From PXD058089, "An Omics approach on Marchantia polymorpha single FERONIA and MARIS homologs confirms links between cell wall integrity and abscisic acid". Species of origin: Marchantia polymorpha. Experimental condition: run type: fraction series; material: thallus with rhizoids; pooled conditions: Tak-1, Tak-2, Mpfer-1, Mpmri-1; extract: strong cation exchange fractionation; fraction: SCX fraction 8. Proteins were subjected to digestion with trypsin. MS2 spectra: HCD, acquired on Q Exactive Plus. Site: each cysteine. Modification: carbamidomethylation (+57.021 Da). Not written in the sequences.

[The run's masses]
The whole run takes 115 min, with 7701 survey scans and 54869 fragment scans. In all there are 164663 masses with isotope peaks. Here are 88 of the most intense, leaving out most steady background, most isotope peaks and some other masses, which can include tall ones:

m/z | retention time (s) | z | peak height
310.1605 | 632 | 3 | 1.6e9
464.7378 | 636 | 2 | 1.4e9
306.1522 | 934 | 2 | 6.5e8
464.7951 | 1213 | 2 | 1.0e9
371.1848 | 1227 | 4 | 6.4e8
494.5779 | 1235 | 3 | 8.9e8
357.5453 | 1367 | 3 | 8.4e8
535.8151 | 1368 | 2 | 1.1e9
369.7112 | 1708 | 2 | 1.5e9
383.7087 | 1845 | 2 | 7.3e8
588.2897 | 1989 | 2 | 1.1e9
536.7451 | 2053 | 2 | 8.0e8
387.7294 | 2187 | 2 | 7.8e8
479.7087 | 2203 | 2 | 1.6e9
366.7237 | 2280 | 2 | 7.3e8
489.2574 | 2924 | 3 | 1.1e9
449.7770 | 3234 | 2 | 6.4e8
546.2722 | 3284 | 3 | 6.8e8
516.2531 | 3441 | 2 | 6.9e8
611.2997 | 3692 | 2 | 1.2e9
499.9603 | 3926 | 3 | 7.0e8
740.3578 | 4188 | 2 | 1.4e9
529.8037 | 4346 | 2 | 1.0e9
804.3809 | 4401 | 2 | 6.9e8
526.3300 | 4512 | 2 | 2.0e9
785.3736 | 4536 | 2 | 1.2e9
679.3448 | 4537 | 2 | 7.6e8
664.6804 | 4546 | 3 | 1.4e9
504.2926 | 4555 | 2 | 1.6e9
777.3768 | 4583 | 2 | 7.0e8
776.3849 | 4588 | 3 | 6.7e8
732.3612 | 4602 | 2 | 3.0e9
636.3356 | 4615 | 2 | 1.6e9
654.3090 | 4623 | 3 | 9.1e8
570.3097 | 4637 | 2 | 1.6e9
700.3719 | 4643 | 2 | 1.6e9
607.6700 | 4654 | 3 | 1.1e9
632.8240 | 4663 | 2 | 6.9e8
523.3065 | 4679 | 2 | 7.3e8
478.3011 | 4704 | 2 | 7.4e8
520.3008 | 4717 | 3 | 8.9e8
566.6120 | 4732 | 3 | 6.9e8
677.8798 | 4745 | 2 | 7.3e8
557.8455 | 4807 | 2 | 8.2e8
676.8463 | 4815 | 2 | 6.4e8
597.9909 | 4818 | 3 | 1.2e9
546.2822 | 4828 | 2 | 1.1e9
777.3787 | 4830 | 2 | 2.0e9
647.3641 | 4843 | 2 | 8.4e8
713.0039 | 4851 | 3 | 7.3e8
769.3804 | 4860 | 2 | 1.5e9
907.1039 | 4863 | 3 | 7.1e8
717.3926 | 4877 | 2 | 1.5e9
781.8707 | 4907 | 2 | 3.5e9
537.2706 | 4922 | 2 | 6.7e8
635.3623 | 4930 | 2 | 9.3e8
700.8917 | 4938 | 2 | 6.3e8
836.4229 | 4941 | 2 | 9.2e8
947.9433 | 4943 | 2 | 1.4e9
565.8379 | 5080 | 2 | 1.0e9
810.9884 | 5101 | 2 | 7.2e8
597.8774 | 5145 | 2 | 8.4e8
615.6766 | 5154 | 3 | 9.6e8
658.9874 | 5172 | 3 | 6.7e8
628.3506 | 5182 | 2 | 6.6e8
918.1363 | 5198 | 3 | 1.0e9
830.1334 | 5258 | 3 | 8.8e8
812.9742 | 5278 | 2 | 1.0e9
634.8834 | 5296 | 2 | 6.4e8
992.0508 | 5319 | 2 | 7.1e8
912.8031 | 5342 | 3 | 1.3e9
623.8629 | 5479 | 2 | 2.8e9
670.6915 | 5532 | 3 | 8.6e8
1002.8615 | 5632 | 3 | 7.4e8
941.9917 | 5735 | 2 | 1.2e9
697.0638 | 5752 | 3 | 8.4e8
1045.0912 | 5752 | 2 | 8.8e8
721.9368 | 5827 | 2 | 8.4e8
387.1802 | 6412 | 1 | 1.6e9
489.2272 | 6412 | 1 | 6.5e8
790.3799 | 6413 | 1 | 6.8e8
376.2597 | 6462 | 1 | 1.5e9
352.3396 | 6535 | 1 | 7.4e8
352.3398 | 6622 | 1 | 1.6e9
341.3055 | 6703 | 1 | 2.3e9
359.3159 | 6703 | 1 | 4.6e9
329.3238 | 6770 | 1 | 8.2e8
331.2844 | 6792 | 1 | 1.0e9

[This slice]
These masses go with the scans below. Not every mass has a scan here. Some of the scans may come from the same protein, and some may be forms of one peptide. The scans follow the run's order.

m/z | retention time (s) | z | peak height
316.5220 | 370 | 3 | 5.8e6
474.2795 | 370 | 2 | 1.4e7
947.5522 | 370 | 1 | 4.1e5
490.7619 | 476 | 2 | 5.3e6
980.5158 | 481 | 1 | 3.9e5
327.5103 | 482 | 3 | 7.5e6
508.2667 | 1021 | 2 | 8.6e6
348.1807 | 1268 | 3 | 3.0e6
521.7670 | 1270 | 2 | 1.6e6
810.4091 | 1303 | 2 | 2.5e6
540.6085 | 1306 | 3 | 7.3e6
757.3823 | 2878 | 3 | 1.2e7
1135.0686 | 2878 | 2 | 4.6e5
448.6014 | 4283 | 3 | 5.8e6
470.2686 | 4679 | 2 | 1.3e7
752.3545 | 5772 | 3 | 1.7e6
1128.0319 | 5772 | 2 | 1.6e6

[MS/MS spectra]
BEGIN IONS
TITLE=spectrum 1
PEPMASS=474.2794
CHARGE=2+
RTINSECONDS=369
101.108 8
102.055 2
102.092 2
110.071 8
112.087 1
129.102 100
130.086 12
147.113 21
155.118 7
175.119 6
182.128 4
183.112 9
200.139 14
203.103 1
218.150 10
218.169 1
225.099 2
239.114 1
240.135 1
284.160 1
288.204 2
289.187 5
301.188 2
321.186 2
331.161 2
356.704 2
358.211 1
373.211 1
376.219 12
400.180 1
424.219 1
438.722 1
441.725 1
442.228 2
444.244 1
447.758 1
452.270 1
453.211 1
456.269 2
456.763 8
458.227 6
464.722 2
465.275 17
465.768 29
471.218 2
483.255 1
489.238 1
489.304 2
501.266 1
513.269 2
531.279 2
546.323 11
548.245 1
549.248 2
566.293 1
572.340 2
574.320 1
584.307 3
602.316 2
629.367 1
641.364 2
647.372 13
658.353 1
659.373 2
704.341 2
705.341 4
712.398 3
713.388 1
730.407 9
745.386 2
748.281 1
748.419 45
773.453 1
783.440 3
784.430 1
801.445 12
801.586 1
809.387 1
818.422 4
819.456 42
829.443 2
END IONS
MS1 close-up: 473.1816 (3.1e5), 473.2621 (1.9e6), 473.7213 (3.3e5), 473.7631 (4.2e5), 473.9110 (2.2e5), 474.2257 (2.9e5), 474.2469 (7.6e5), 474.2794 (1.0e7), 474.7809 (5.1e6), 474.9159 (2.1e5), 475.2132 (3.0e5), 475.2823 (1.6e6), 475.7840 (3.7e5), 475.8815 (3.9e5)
Best candidate: KATTGISAAK (almost certain)
Fragment assignments: y(1) (147.113) | y(2) (218.150) | y(3) (289.187) | y(4) (376.219) | y(5) (489.304) | y(6) (546.323) | y(7) (647.372) | y(8) (748.419) | y(9) (819.456) | b(2) (200.139) | b(3) (301.188) | b(6) (572.340) | b(7) (659.373) | b(8) (730.407) | b(9) (801.445) | y(1)-H2O (129.102) | y(1)-NH3 (130.086) | y(4)-H2O (358.211) | b(2)-H2O (182.128) | b(2)-NH3 (183.112) | b(3)-NH3 (284.160) | b(5)-NH3 (442.228) | b(7)-H2O (641.364) | b(7)-H2O++ (321.186) | b(8)-H2O (712.398) | b(8)-NH3 (713.388) | b(8)-H2O++ (356.704) | b(9)-H2O (783.440) | a(1) (101.108) | a(9) (773.453) | precursor-H2O++ (465.275) | precursor-NH3++ (465.768) | TT internal (203.103) | ATTG internal (331.161)

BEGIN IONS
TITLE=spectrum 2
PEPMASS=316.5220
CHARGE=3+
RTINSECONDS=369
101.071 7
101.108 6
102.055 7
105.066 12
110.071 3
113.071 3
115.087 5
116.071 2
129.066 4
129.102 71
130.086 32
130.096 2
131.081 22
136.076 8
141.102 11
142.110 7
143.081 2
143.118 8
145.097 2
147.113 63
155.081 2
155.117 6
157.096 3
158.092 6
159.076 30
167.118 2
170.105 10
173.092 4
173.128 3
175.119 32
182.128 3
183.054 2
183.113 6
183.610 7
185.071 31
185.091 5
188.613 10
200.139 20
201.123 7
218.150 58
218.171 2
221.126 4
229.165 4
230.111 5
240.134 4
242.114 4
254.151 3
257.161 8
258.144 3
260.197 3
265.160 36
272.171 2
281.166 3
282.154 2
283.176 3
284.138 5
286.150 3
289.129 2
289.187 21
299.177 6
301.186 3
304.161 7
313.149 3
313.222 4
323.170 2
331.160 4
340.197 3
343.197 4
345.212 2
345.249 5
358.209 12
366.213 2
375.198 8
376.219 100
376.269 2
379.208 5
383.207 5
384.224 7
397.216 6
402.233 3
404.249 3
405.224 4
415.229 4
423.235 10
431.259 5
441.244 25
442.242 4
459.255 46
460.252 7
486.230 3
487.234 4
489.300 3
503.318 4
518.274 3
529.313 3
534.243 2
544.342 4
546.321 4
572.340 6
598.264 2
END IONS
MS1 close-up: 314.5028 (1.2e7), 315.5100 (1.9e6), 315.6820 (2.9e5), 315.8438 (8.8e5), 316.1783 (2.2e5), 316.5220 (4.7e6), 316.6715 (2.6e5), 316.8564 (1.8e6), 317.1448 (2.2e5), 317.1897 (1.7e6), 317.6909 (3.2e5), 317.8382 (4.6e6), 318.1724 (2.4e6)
Same neutral mass as scan 1, at another charge and at about the same time. Recurring here: scan 1's b(3), b(6), y(1), y(2), y(3), y(4), y(5) and y(6).
Best candidate: KATTGISAAK (almost certain)
Fragment assignments: y(1) (147.113) | y(2) (218.150) | y(3) (289.187) | y(3)++ (145.097) | y(4) (376.219) | y(4)++ (188.613) | y(5) (489.300) | y(6) (546.321) | b(2) (200.139) | b(3) (301.186) | b(4) (402.233) | b(5) (459.255) | b(6) (572.340) | y(1)-H2O (129.102) | y(1)-NH3 (130.086) | y(2)-NH3 (201.123) | y(4)-H2O (358.209) | b(2)-H2O (182.128) | b(2)-NH3 (183.113) | b(3)-H2O (283.176) | b(4)-H2O (384.224) | b(5)-H2O (441.244) | b(5)-H2O++ (221.126) | a(1) (101.108) | a(5) (431.259) | a(6) (544.342) | AA-CO internal (115.087) | TG-CO internal (131.081) | AA internal (143.081) | AT-H2O internal (155.081) | TG internal (159.076) | AT internal (173.092) | SAA internal (230.111) | GIS-H2O internal (240.134) | GIS internal (258.144) | ATTG internal (331.160) | ISAA internal (343.197)

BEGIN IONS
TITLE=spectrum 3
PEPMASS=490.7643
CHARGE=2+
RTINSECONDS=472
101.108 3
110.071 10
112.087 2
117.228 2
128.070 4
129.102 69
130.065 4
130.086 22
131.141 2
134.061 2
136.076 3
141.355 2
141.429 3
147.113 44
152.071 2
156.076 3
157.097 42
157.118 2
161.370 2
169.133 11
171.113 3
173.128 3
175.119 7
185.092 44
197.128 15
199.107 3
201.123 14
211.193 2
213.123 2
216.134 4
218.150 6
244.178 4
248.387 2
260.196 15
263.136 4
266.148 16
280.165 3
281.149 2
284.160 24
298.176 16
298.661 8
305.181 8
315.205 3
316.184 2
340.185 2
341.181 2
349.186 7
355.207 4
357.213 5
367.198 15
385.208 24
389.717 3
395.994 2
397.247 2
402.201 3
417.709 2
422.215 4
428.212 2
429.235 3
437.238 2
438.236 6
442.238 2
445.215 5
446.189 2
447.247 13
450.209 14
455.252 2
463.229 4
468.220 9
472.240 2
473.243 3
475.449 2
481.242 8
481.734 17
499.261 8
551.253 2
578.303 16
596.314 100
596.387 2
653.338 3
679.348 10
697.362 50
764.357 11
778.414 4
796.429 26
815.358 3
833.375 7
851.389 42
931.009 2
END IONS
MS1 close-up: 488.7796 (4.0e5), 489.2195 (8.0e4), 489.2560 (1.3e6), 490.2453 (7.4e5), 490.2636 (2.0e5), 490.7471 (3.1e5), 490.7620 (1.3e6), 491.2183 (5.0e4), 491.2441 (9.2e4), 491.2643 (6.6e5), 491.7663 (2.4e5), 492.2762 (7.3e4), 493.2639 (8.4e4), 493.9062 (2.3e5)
Best candidate: SPVTPGSAHK (highly likely)
Fragment assignments: y(1) (147.113) | y(3) (355.207) | y(4) (442.238) | y(5) (499.261) | y(6) (596.314) | y(6)++ (298.661) | y(7)++ (349.186) | y(8) (796.429) | y(9)++ (447.247) | b(2) (185.092) | b(3) (284.160) | b(4) (385.208) | b(9)++ (417.709) | y(1)-H2O (129.102) | y(1)-NH3 (130.086) | y(6)-H2O (578.303) | y(8)-H2O (778.414) | y(8)-H2O++ (389.717) | y(9)-H2O++ (438.236) | b(3)-H2O (266.148) | b(4)-H2O (367.198) | b(8)-H2O (679.348) | a(2) (157.097) | a(4) (357.213) | PV-CO internal (169.133) | TP-CO internal (171.113) | VT-CO internal (173.128) | PV internal (197.128) | TP internal (199.107) | VT internal (201.123) | PVT-H2O internal (280.165) | PVT internal (298.176) | PGSAH internal (450.209) | immonium K (101.108) | immonium H (110.071)
Probable co-eluting peptide: KSGESWSAK (2+, m/z 490.25): b(2) (216.134) | y(2) (218.150) | y(3) (305.181) | b(4) (402.201) | y(7) (764.357) | b(8) (833.375) | y(8) (851.389)

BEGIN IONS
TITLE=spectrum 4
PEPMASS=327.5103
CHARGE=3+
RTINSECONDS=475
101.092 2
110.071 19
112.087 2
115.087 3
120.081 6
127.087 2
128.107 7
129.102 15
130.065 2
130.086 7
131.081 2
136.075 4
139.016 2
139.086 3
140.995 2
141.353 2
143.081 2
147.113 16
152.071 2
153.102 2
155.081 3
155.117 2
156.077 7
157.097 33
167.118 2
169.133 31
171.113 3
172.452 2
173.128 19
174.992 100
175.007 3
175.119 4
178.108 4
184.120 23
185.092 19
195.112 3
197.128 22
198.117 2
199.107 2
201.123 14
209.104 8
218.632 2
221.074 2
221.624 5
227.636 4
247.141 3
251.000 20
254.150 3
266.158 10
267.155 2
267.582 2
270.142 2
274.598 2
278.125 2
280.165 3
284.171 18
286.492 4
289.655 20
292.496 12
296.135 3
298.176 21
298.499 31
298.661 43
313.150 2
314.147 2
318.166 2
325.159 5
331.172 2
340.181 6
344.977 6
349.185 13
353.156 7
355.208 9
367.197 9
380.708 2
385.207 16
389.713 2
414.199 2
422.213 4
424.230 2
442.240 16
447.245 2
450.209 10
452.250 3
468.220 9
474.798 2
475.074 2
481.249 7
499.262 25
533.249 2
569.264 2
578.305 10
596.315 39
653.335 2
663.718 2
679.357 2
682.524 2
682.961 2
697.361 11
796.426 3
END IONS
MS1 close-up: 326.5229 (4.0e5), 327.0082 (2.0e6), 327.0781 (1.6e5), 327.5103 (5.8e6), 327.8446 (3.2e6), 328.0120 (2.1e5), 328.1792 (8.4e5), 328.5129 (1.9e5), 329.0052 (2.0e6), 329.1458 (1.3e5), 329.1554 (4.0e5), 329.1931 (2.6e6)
The same neutral mass as scan 3, in a different charge state and at about the same time. Recurring here: scan 3's y(3), y(4), y(5), y(6), y(6)++, y(7)++, y(8) and y(9)++.
Best candidate: SPVTPGSAHK (almost certain)
Fragment assignments: y(1) (147.113) | y(2) (284.171) | y(3) (355.208) | y(3)++ (178.108) | y(4) (442.240) | y(4)++ (221.624) | y(5) (499.262) | y(6) (596.315) | y(6)++ (298.661) | y(7)++ (349.185) | y(8) (796.426) | y(9)++ (447.245) | y(9)+++ (298.499) | b(2) (185.092) | b(4) (385.207) | y(1)-H2O (129.102) | y(1)-NH3 (130.086) | y(4)-H2O (424.230) | y(5)-H2O (481.249) | y(6)-H2O (578.305) | y(6)-H2O++ (289.655) | y(7)-H2O (679.357) | y(7)-H2O++ (340.181) | y(8)-H2O++ (389.713) | b(4)-H2O (367.197) | a(2) (157.097) | PG-CO internal (127.087) | PG internal (155.081) | PV-CO internal (169.133) | TP-CO internal (171.113) | VT-CO internal (173.128) | PV internal (197.128) | TP internal (199.107) | VT internal (201.123) | AH internal (209.104) | SAH-H2O internal (278.125) | PVT-H2O internal (280.165) | SAH internal (296.135) | PVT internal (298.176) | PGSA internal (313.150) | GSAH internal (353.156) | PGSAH internal (450.209) | PVTPG internal (452.250) | immonium H (110.071)

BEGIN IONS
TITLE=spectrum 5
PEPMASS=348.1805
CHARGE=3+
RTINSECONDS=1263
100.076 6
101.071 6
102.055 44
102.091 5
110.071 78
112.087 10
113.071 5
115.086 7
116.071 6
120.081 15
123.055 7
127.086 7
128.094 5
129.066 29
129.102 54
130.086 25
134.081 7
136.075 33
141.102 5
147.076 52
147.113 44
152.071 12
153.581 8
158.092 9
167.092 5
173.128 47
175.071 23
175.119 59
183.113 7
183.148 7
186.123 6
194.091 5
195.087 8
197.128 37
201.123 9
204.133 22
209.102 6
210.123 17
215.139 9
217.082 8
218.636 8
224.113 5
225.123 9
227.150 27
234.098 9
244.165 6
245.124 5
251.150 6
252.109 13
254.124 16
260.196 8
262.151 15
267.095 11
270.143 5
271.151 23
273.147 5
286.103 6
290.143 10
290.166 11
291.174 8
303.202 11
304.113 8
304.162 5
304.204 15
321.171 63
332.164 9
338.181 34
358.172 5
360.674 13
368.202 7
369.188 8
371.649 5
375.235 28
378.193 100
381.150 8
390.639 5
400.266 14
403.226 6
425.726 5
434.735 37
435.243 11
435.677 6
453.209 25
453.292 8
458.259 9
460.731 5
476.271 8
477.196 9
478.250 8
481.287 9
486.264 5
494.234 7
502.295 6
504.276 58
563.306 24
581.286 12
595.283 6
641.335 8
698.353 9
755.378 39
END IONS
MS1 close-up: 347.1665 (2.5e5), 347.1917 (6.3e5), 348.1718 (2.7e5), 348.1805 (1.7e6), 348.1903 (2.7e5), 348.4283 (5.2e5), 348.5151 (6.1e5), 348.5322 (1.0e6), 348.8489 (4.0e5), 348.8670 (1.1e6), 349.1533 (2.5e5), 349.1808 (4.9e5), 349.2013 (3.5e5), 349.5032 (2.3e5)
Best candidate: SSLGGHEISR (almost certain)
Fragment assignments: y(1) (175.119) | y(2) (262.151) | y(3) (375.235) | y(4) (504.276) | y(5) (641.335) | y(5)++ (321.171) | y(6) (698.353) | y(7) (755.378) | y(7)++ (378.193) | y(8)++ (434.735) | y(9)++ (478.250) | b(2) (175.071) | y(1)-NH3 (158.092) | y(2)-NH3 (245.124) | y(4)-H2O (486.264) | y(7)-H2O++ (369.188) | y(8)-H2O++ (425.726) | b(3)-H2O (270.143) | a(2) (147.076) | GGH internal (252.109) | GGHE internal (381.150) | immonium E (102.055) | immonium H (110.071) | immonium R-NH3 (112.087)
Probable co-eluting peptide: NRPISESLK (3+, m/z 348.53): y(1) (147.113) | y(2) (260.196) | b(2) (271.151) | b(3) (368.202) | y(4) (476.271) | b(4) (481.287) | y(5) (563.306)

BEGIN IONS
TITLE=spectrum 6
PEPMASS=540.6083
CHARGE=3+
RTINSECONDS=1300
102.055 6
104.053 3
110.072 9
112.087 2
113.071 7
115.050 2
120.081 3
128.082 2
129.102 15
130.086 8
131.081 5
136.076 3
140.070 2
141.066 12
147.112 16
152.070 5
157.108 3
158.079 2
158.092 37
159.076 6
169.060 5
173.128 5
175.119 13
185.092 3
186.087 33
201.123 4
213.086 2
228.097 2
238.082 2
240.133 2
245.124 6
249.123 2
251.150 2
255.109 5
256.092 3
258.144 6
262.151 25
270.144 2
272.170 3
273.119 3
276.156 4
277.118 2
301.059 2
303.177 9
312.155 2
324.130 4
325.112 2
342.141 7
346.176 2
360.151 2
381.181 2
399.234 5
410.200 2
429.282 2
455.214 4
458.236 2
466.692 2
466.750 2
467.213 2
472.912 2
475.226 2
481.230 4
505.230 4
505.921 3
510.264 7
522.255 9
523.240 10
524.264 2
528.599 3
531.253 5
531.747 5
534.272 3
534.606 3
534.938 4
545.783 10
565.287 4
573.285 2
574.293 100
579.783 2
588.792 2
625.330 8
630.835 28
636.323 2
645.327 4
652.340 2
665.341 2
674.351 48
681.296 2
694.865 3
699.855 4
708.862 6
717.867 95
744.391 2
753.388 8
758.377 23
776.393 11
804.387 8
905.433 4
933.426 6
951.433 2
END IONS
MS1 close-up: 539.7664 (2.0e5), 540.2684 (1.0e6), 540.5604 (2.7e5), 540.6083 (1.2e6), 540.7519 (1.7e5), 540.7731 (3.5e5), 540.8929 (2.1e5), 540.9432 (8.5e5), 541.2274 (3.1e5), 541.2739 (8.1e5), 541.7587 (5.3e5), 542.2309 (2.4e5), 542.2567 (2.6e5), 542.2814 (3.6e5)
Best candidate: NASSIGASRPGSATSTR (almost certain)
Fragment assignments: y(1) (175.119) | y(8) (776.393) | y(9)++ (466.750) | y(10)++ (510.264) | y(11)++ (545.783) | y(12)++ (574.293) | y(13)++ (630.835) | y(14)++ (674.351) | y(15)++ (717.867) | y(16)++ (753.388) | b(2) (186.087) | b(3) (273.119) | b(4) (360.151) | y(1)-H2O (157.108) | y(3)-NH3 (346.176) | y(8)-H2O (758.377) | y(9)-NH3++ (458.236) | y(12)-H2O++ (565.287) | y(14)-H2O++ (665.341) | y(15)-H2O++ (708.862) | b(2)-NH3 (169.060) | b(3)-H2O (255.109) | b(3)-NH3 (256.092) | b(4)-H2O (342.141) | a(2) (158.092) | a(3) (245.124) | precursor-H2O+++ (534.606) | AS-CO internal (131.081) | AS-H2O internal (141.066) | AS internal (159.076) | SI-CO internal (173.128) | SI internal (201.123) | SIG-H2O internal (240.133) | SIG internal (258.144) | immonium R-NH3 (112.087) | precursor-H2O+++ isotope (534.938)

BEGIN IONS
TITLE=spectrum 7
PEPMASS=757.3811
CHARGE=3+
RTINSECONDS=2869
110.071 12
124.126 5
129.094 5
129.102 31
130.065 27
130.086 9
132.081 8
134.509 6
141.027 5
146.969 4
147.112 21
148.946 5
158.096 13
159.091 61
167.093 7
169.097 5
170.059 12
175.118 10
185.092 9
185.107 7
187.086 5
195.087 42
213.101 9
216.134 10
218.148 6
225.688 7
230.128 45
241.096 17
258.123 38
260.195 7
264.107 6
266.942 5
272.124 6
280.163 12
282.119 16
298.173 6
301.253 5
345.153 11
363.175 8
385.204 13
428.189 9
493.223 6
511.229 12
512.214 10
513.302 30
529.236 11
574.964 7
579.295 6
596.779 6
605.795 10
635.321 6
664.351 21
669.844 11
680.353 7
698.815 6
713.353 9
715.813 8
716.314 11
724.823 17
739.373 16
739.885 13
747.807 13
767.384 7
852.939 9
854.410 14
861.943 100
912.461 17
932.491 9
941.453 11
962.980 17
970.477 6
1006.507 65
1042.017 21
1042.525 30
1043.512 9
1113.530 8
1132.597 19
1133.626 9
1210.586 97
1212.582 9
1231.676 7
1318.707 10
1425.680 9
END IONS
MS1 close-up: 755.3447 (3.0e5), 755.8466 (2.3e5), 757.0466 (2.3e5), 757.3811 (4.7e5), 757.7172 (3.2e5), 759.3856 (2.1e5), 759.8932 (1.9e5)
Best candidate: WASTTPSLSKPATSSSTTTTTR selected as M+1 (almost certain)
Fragment assignments: y(1) (175.118) | y(6) (680.353) | y(7) (767.384) | y(8) (854.410) | y(9) (941.453) | y(11) (1113.530) | y(12) (1210.586) | y(12)++ (605.795) | y(13)++ (669.844) | y(14)++ (713.353) | y(17)++ (861.943) | y(18)++ (912.461) | y(19)++ (962.980) | y(20)++ (1006.507) | y(21)++ (1042.017) | b(2) (258.123) | b(3) (345.153) | y(17)-H2O++ (852.939) | b(4)-H2O (428.189) | b(5)-H2O (529.236) | b(10)-NH3 (1042.525) | a(2) (230.128) | PA internal (169.097) | PS internal (185.092) | SK internal (216.134) | PSL-H2O internal (280.163) | PSL internal (298.173) | PSLS internal (385.204) | PSLSK internal (513.302) | immonium W (159.091)

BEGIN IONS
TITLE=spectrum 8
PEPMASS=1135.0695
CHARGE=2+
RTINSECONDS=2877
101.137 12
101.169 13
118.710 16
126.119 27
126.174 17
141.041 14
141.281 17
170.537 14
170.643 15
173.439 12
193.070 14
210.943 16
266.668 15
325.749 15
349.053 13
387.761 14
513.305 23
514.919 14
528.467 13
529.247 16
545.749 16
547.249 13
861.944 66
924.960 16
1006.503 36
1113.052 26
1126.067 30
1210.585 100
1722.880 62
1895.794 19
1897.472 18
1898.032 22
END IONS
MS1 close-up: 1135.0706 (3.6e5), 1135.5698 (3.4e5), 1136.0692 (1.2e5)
Best candidate: WASTTPSLSKPATSSSTTTTTR (about even)
Fragment assignments: y(12) (1210.585) | y(17) (1722.880) | y(17)++ (861.944) | y(20)++ (1006.503) | b(5) (547.249) | precursor-H2O++ (1126.067) | PSLSK internal (513.305)

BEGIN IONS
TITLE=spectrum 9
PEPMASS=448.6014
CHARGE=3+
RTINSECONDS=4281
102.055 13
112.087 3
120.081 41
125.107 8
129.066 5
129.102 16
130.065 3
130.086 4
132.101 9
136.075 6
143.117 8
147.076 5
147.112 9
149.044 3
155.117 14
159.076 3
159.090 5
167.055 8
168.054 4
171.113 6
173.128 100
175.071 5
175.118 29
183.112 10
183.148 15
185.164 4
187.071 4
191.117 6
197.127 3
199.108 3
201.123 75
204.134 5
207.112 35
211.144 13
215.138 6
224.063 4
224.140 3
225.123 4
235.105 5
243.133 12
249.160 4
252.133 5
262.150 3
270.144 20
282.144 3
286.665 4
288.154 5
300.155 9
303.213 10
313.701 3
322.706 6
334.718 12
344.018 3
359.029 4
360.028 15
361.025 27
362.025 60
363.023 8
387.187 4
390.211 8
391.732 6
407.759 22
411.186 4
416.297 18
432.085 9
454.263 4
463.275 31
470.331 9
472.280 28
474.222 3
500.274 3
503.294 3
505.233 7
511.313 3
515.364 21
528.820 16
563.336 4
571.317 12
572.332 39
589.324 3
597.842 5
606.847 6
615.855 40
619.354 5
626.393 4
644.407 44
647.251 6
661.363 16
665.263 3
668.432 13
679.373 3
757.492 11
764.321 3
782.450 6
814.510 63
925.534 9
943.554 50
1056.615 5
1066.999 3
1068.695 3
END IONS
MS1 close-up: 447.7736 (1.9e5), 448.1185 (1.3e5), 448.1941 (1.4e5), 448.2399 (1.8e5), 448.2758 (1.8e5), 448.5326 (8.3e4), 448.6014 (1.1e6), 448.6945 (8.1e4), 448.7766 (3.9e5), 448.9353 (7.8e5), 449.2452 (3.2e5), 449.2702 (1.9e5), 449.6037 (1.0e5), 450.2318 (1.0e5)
Best candidate: LSSLEGIEVLKR (almost certain)
Fragment assignments: y(1) (175.118) | y(2) (303.213) | y(3) (416.297) | y(4) (515.364) | y(5) (644.407) | y(5)++ (322.706) | y(6) (757.492) | y(7) (814.510) | y(7)++ (407.759) | y(8) (943.554) | y(8)++ (472.280) | y(9)++ (528.820) | y(10)++ (572.332) | y(11)++ (615.855) | b(2) (201.123) | b(3) (288.154) | y(5)-H2O (626.393) | y(5)-H2O++ (313.701) | y(8)-H2O++ (463.275) | y(10)-H2O++ (563.336) | y(11)-H2O++ (606.847) | b(2)-H2O (183.112) | b(3)-H2O (270.144) | a(2) (173.128) | GI-CO internal (143.117) | SS-CO internal (147.076) | EG-CO internal (159.076) | GI internal (171.113) | SS internal (175.071) | EG internal (187.071) | LE-CO internal (215.138) | LE-H2O internal (225.123) | LE internal (243.133) | LEG-H2O internal (282.144) | LEG internal (300.155) | SLEG internal (387.187) | immonium E (102.055) | immonium R-NH3 (112.087)

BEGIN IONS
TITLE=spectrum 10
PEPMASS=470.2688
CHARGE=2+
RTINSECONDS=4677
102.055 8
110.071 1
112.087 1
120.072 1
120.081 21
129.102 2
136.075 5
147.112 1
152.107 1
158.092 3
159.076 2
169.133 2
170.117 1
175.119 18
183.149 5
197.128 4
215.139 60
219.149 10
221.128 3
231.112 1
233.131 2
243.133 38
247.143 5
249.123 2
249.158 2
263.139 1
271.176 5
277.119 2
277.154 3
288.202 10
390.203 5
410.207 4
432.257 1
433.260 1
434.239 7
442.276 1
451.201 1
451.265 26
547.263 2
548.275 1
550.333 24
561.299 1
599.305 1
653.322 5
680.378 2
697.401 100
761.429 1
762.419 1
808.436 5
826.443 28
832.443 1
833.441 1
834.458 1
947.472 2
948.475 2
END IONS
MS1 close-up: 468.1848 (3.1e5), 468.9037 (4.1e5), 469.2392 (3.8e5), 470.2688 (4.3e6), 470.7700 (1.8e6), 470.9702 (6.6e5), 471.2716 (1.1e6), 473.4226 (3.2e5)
Best candidate: LEFVYLR (almost certain)
Fragment assignments: y(1) (175.119) | y(2) (288.202) | y(3) (451.265) | y(4) (550.333) | y(5) (697.401) | y(6) (826.443) | b(2) (243.133) | b(3) (390.203) | y(1)-NH3 (158.092) | y(2)-NH3 (271.176) | y(3)-NH3 (434.239) | y(5)-NH3 (680.378) | y(6)-H2O (808.436) | a(2) (215.139) | FV-CO internal (219.149) | FV internal (247.143) | EF-CO internal (249.123) | YL-CO internal (249.158) | VY internal (263.139) | EF internal (277.119) | YL internal (277.154) | FVY internal (410.207) | immonium E (102.055) | immonium R-NH3 (112.087) | immonium F (120.081) | immonium Y (136.075)

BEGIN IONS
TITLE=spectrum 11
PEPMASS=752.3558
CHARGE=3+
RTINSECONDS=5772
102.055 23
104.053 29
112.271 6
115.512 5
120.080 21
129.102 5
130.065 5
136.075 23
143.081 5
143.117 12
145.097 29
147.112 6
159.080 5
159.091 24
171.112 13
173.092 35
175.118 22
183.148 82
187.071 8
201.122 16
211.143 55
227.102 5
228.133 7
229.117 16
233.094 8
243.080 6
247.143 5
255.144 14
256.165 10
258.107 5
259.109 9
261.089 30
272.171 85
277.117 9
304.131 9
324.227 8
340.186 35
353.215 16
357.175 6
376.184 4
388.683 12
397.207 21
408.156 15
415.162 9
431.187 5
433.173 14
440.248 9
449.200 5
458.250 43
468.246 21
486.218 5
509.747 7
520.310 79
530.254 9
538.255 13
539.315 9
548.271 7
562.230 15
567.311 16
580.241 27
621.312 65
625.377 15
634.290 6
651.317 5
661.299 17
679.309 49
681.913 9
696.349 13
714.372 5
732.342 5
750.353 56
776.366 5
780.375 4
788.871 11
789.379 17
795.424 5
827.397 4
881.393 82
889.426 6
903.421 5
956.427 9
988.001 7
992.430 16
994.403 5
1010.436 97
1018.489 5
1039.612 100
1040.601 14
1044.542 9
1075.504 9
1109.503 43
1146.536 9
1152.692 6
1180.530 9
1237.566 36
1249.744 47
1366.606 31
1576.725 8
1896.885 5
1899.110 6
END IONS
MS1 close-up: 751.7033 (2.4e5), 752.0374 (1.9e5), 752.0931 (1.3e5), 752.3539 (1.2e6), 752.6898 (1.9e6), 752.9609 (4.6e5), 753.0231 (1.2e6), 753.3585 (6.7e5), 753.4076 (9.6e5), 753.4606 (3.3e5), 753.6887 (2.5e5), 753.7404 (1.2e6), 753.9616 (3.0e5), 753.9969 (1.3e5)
Best candidate: TAMEFVPIEGAVEMEYWPR (almost certain)
Fragment assignments: y(1) (175.118) | y(2) (272.171) | y(3) (458.250) | y(4) (621.312) | y(5) (750.353) | y(6) (881.393) | y(7) (1010.436) | y(8) (1109.503) | y(9) (1180.530) | y(10) (1237.566) | y(11) (1366.606) | y(13) (1576.725) | y(13)++ (788.871) | b(2) (173.092) | b(3) (304.131) | b(4) (433.173) | b(5) (580.241) | b(6) (679.309) | b(7) (776.366) | b(9) (1018.489) | b(10) (1075.504) | b(11) (1146.536) | y(2)-NH3 (255.144) | y(5)-H2O (732.342) | y(7)-H2O (992.430) | y(15)-NH3++ (903.421) | b(4)-H2O (415.162) | b(5)-H2O (562.230) | b(6)-H2O (661.299) | a(2) (145.097) | a(6) (651.317) | AV-CO internal (143.117) | AV internal (171.112) | PI-CO internal (183.148) | EG internal (187.071) | VE-CO internal (201.122) | PI internal (211.143) | GAV internal (228.133) | VE internal (229.117) | ME-CO internal (233.094) | ME-H2O internal (243.080) | FV internal (247.143) | EGA internal (258.107) | ME internal (261.089) | EF internal (277.117) | PIE internal (340.186) | EGAV internal (357.175) | EFV internal (376.184) | PIEG internal (397.207) | MEF internal (408.156) | PIEGA internal (468.246) | PIEGAV internal (567.311) | immonium E (102.055) | immonium M (104.053) | immonium F (120.080) | immonium Y (136.075) | immonium W (159.091) | y(13)++ isotope (789.379)

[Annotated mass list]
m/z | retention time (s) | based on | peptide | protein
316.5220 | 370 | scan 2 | KATTGISAAK | Ig-like domain-containing protein (A0A2R6XCJ3)
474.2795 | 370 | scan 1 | KATTGISAAK | Ig-like domain-containing protein (A0A2R6XCJ3)
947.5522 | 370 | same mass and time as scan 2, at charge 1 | KATTGISAAK | Ig-like domain-containing protein (A0A2R6XCJ3)
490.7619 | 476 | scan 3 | SPVTPGSAHK | Ig-like domain-containing protein (A0A2R6XCJ3)
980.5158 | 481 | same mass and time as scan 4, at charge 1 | SPVTPGSAHK | Ig-like domain-containing protein (A0A2R6XCJ3)
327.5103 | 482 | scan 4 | SPVTPGSAHK | Ig-like domain-containing protein (A0A2R6XCJ3)
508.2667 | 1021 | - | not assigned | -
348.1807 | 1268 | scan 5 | SSLGGHEISR | Ig-like domain-containing protein (A0A2R6XCJ3)
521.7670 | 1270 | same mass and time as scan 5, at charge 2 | SSLGGHEISR | Ig-like domain-containing protein (A0A2R6XCJ3)
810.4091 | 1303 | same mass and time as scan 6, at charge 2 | NASSIGASRPGSATSTR | Ig-like domain-containing protein (A0A2R6XCJ3)
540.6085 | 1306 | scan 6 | NASSIGASRPGSATSTR | Ig-like domain-containing protein (A0A2R6XCJ3)
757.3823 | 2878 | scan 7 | WASTTPSLSKPATSSSTTTTTR selected as M+1 | Ig-like domain-containing protein (A0A2R6XCJ3)
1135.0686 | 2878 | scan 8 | WASTTPSLSKPATSSSTTTTTR (uncertain) | Ig-like domain-containing protein (A0A2R6XCJ3), if the peptide is right
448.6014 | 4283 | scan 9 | LSSLEGIEVLKR | Ig-like domain-containing protein (A0A2R6XCJ3)
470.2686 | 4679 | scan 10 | LEFVYLR | Ig-like domain-containing protein (A0A2R6XCJ3)
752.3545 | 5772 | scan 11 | TAMEFVPIEGAVEMEYWPR | Ig-like domain-containing protein (A0A2R6XCJ3)
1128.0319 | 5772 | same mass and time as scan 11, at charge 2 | TAMEFVPIEGAVEMEYWPR | Ig-like domain-containing protein (A0A2R6XCJ3)

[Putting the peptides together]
- Scans 1, 2, 3, 4, 5, 6, 7, 9, 10 and 11: 8 peptides of Ig-like domain-containing protein (MARPO_0023s0068, A0A2R6XCJ3). These scans cover residues 72-88, 118-127, 168-177, 266-287, 344-353, 474-480, 484-495 and 718-736 of its 1885 residues. Scan 8 may belong here too.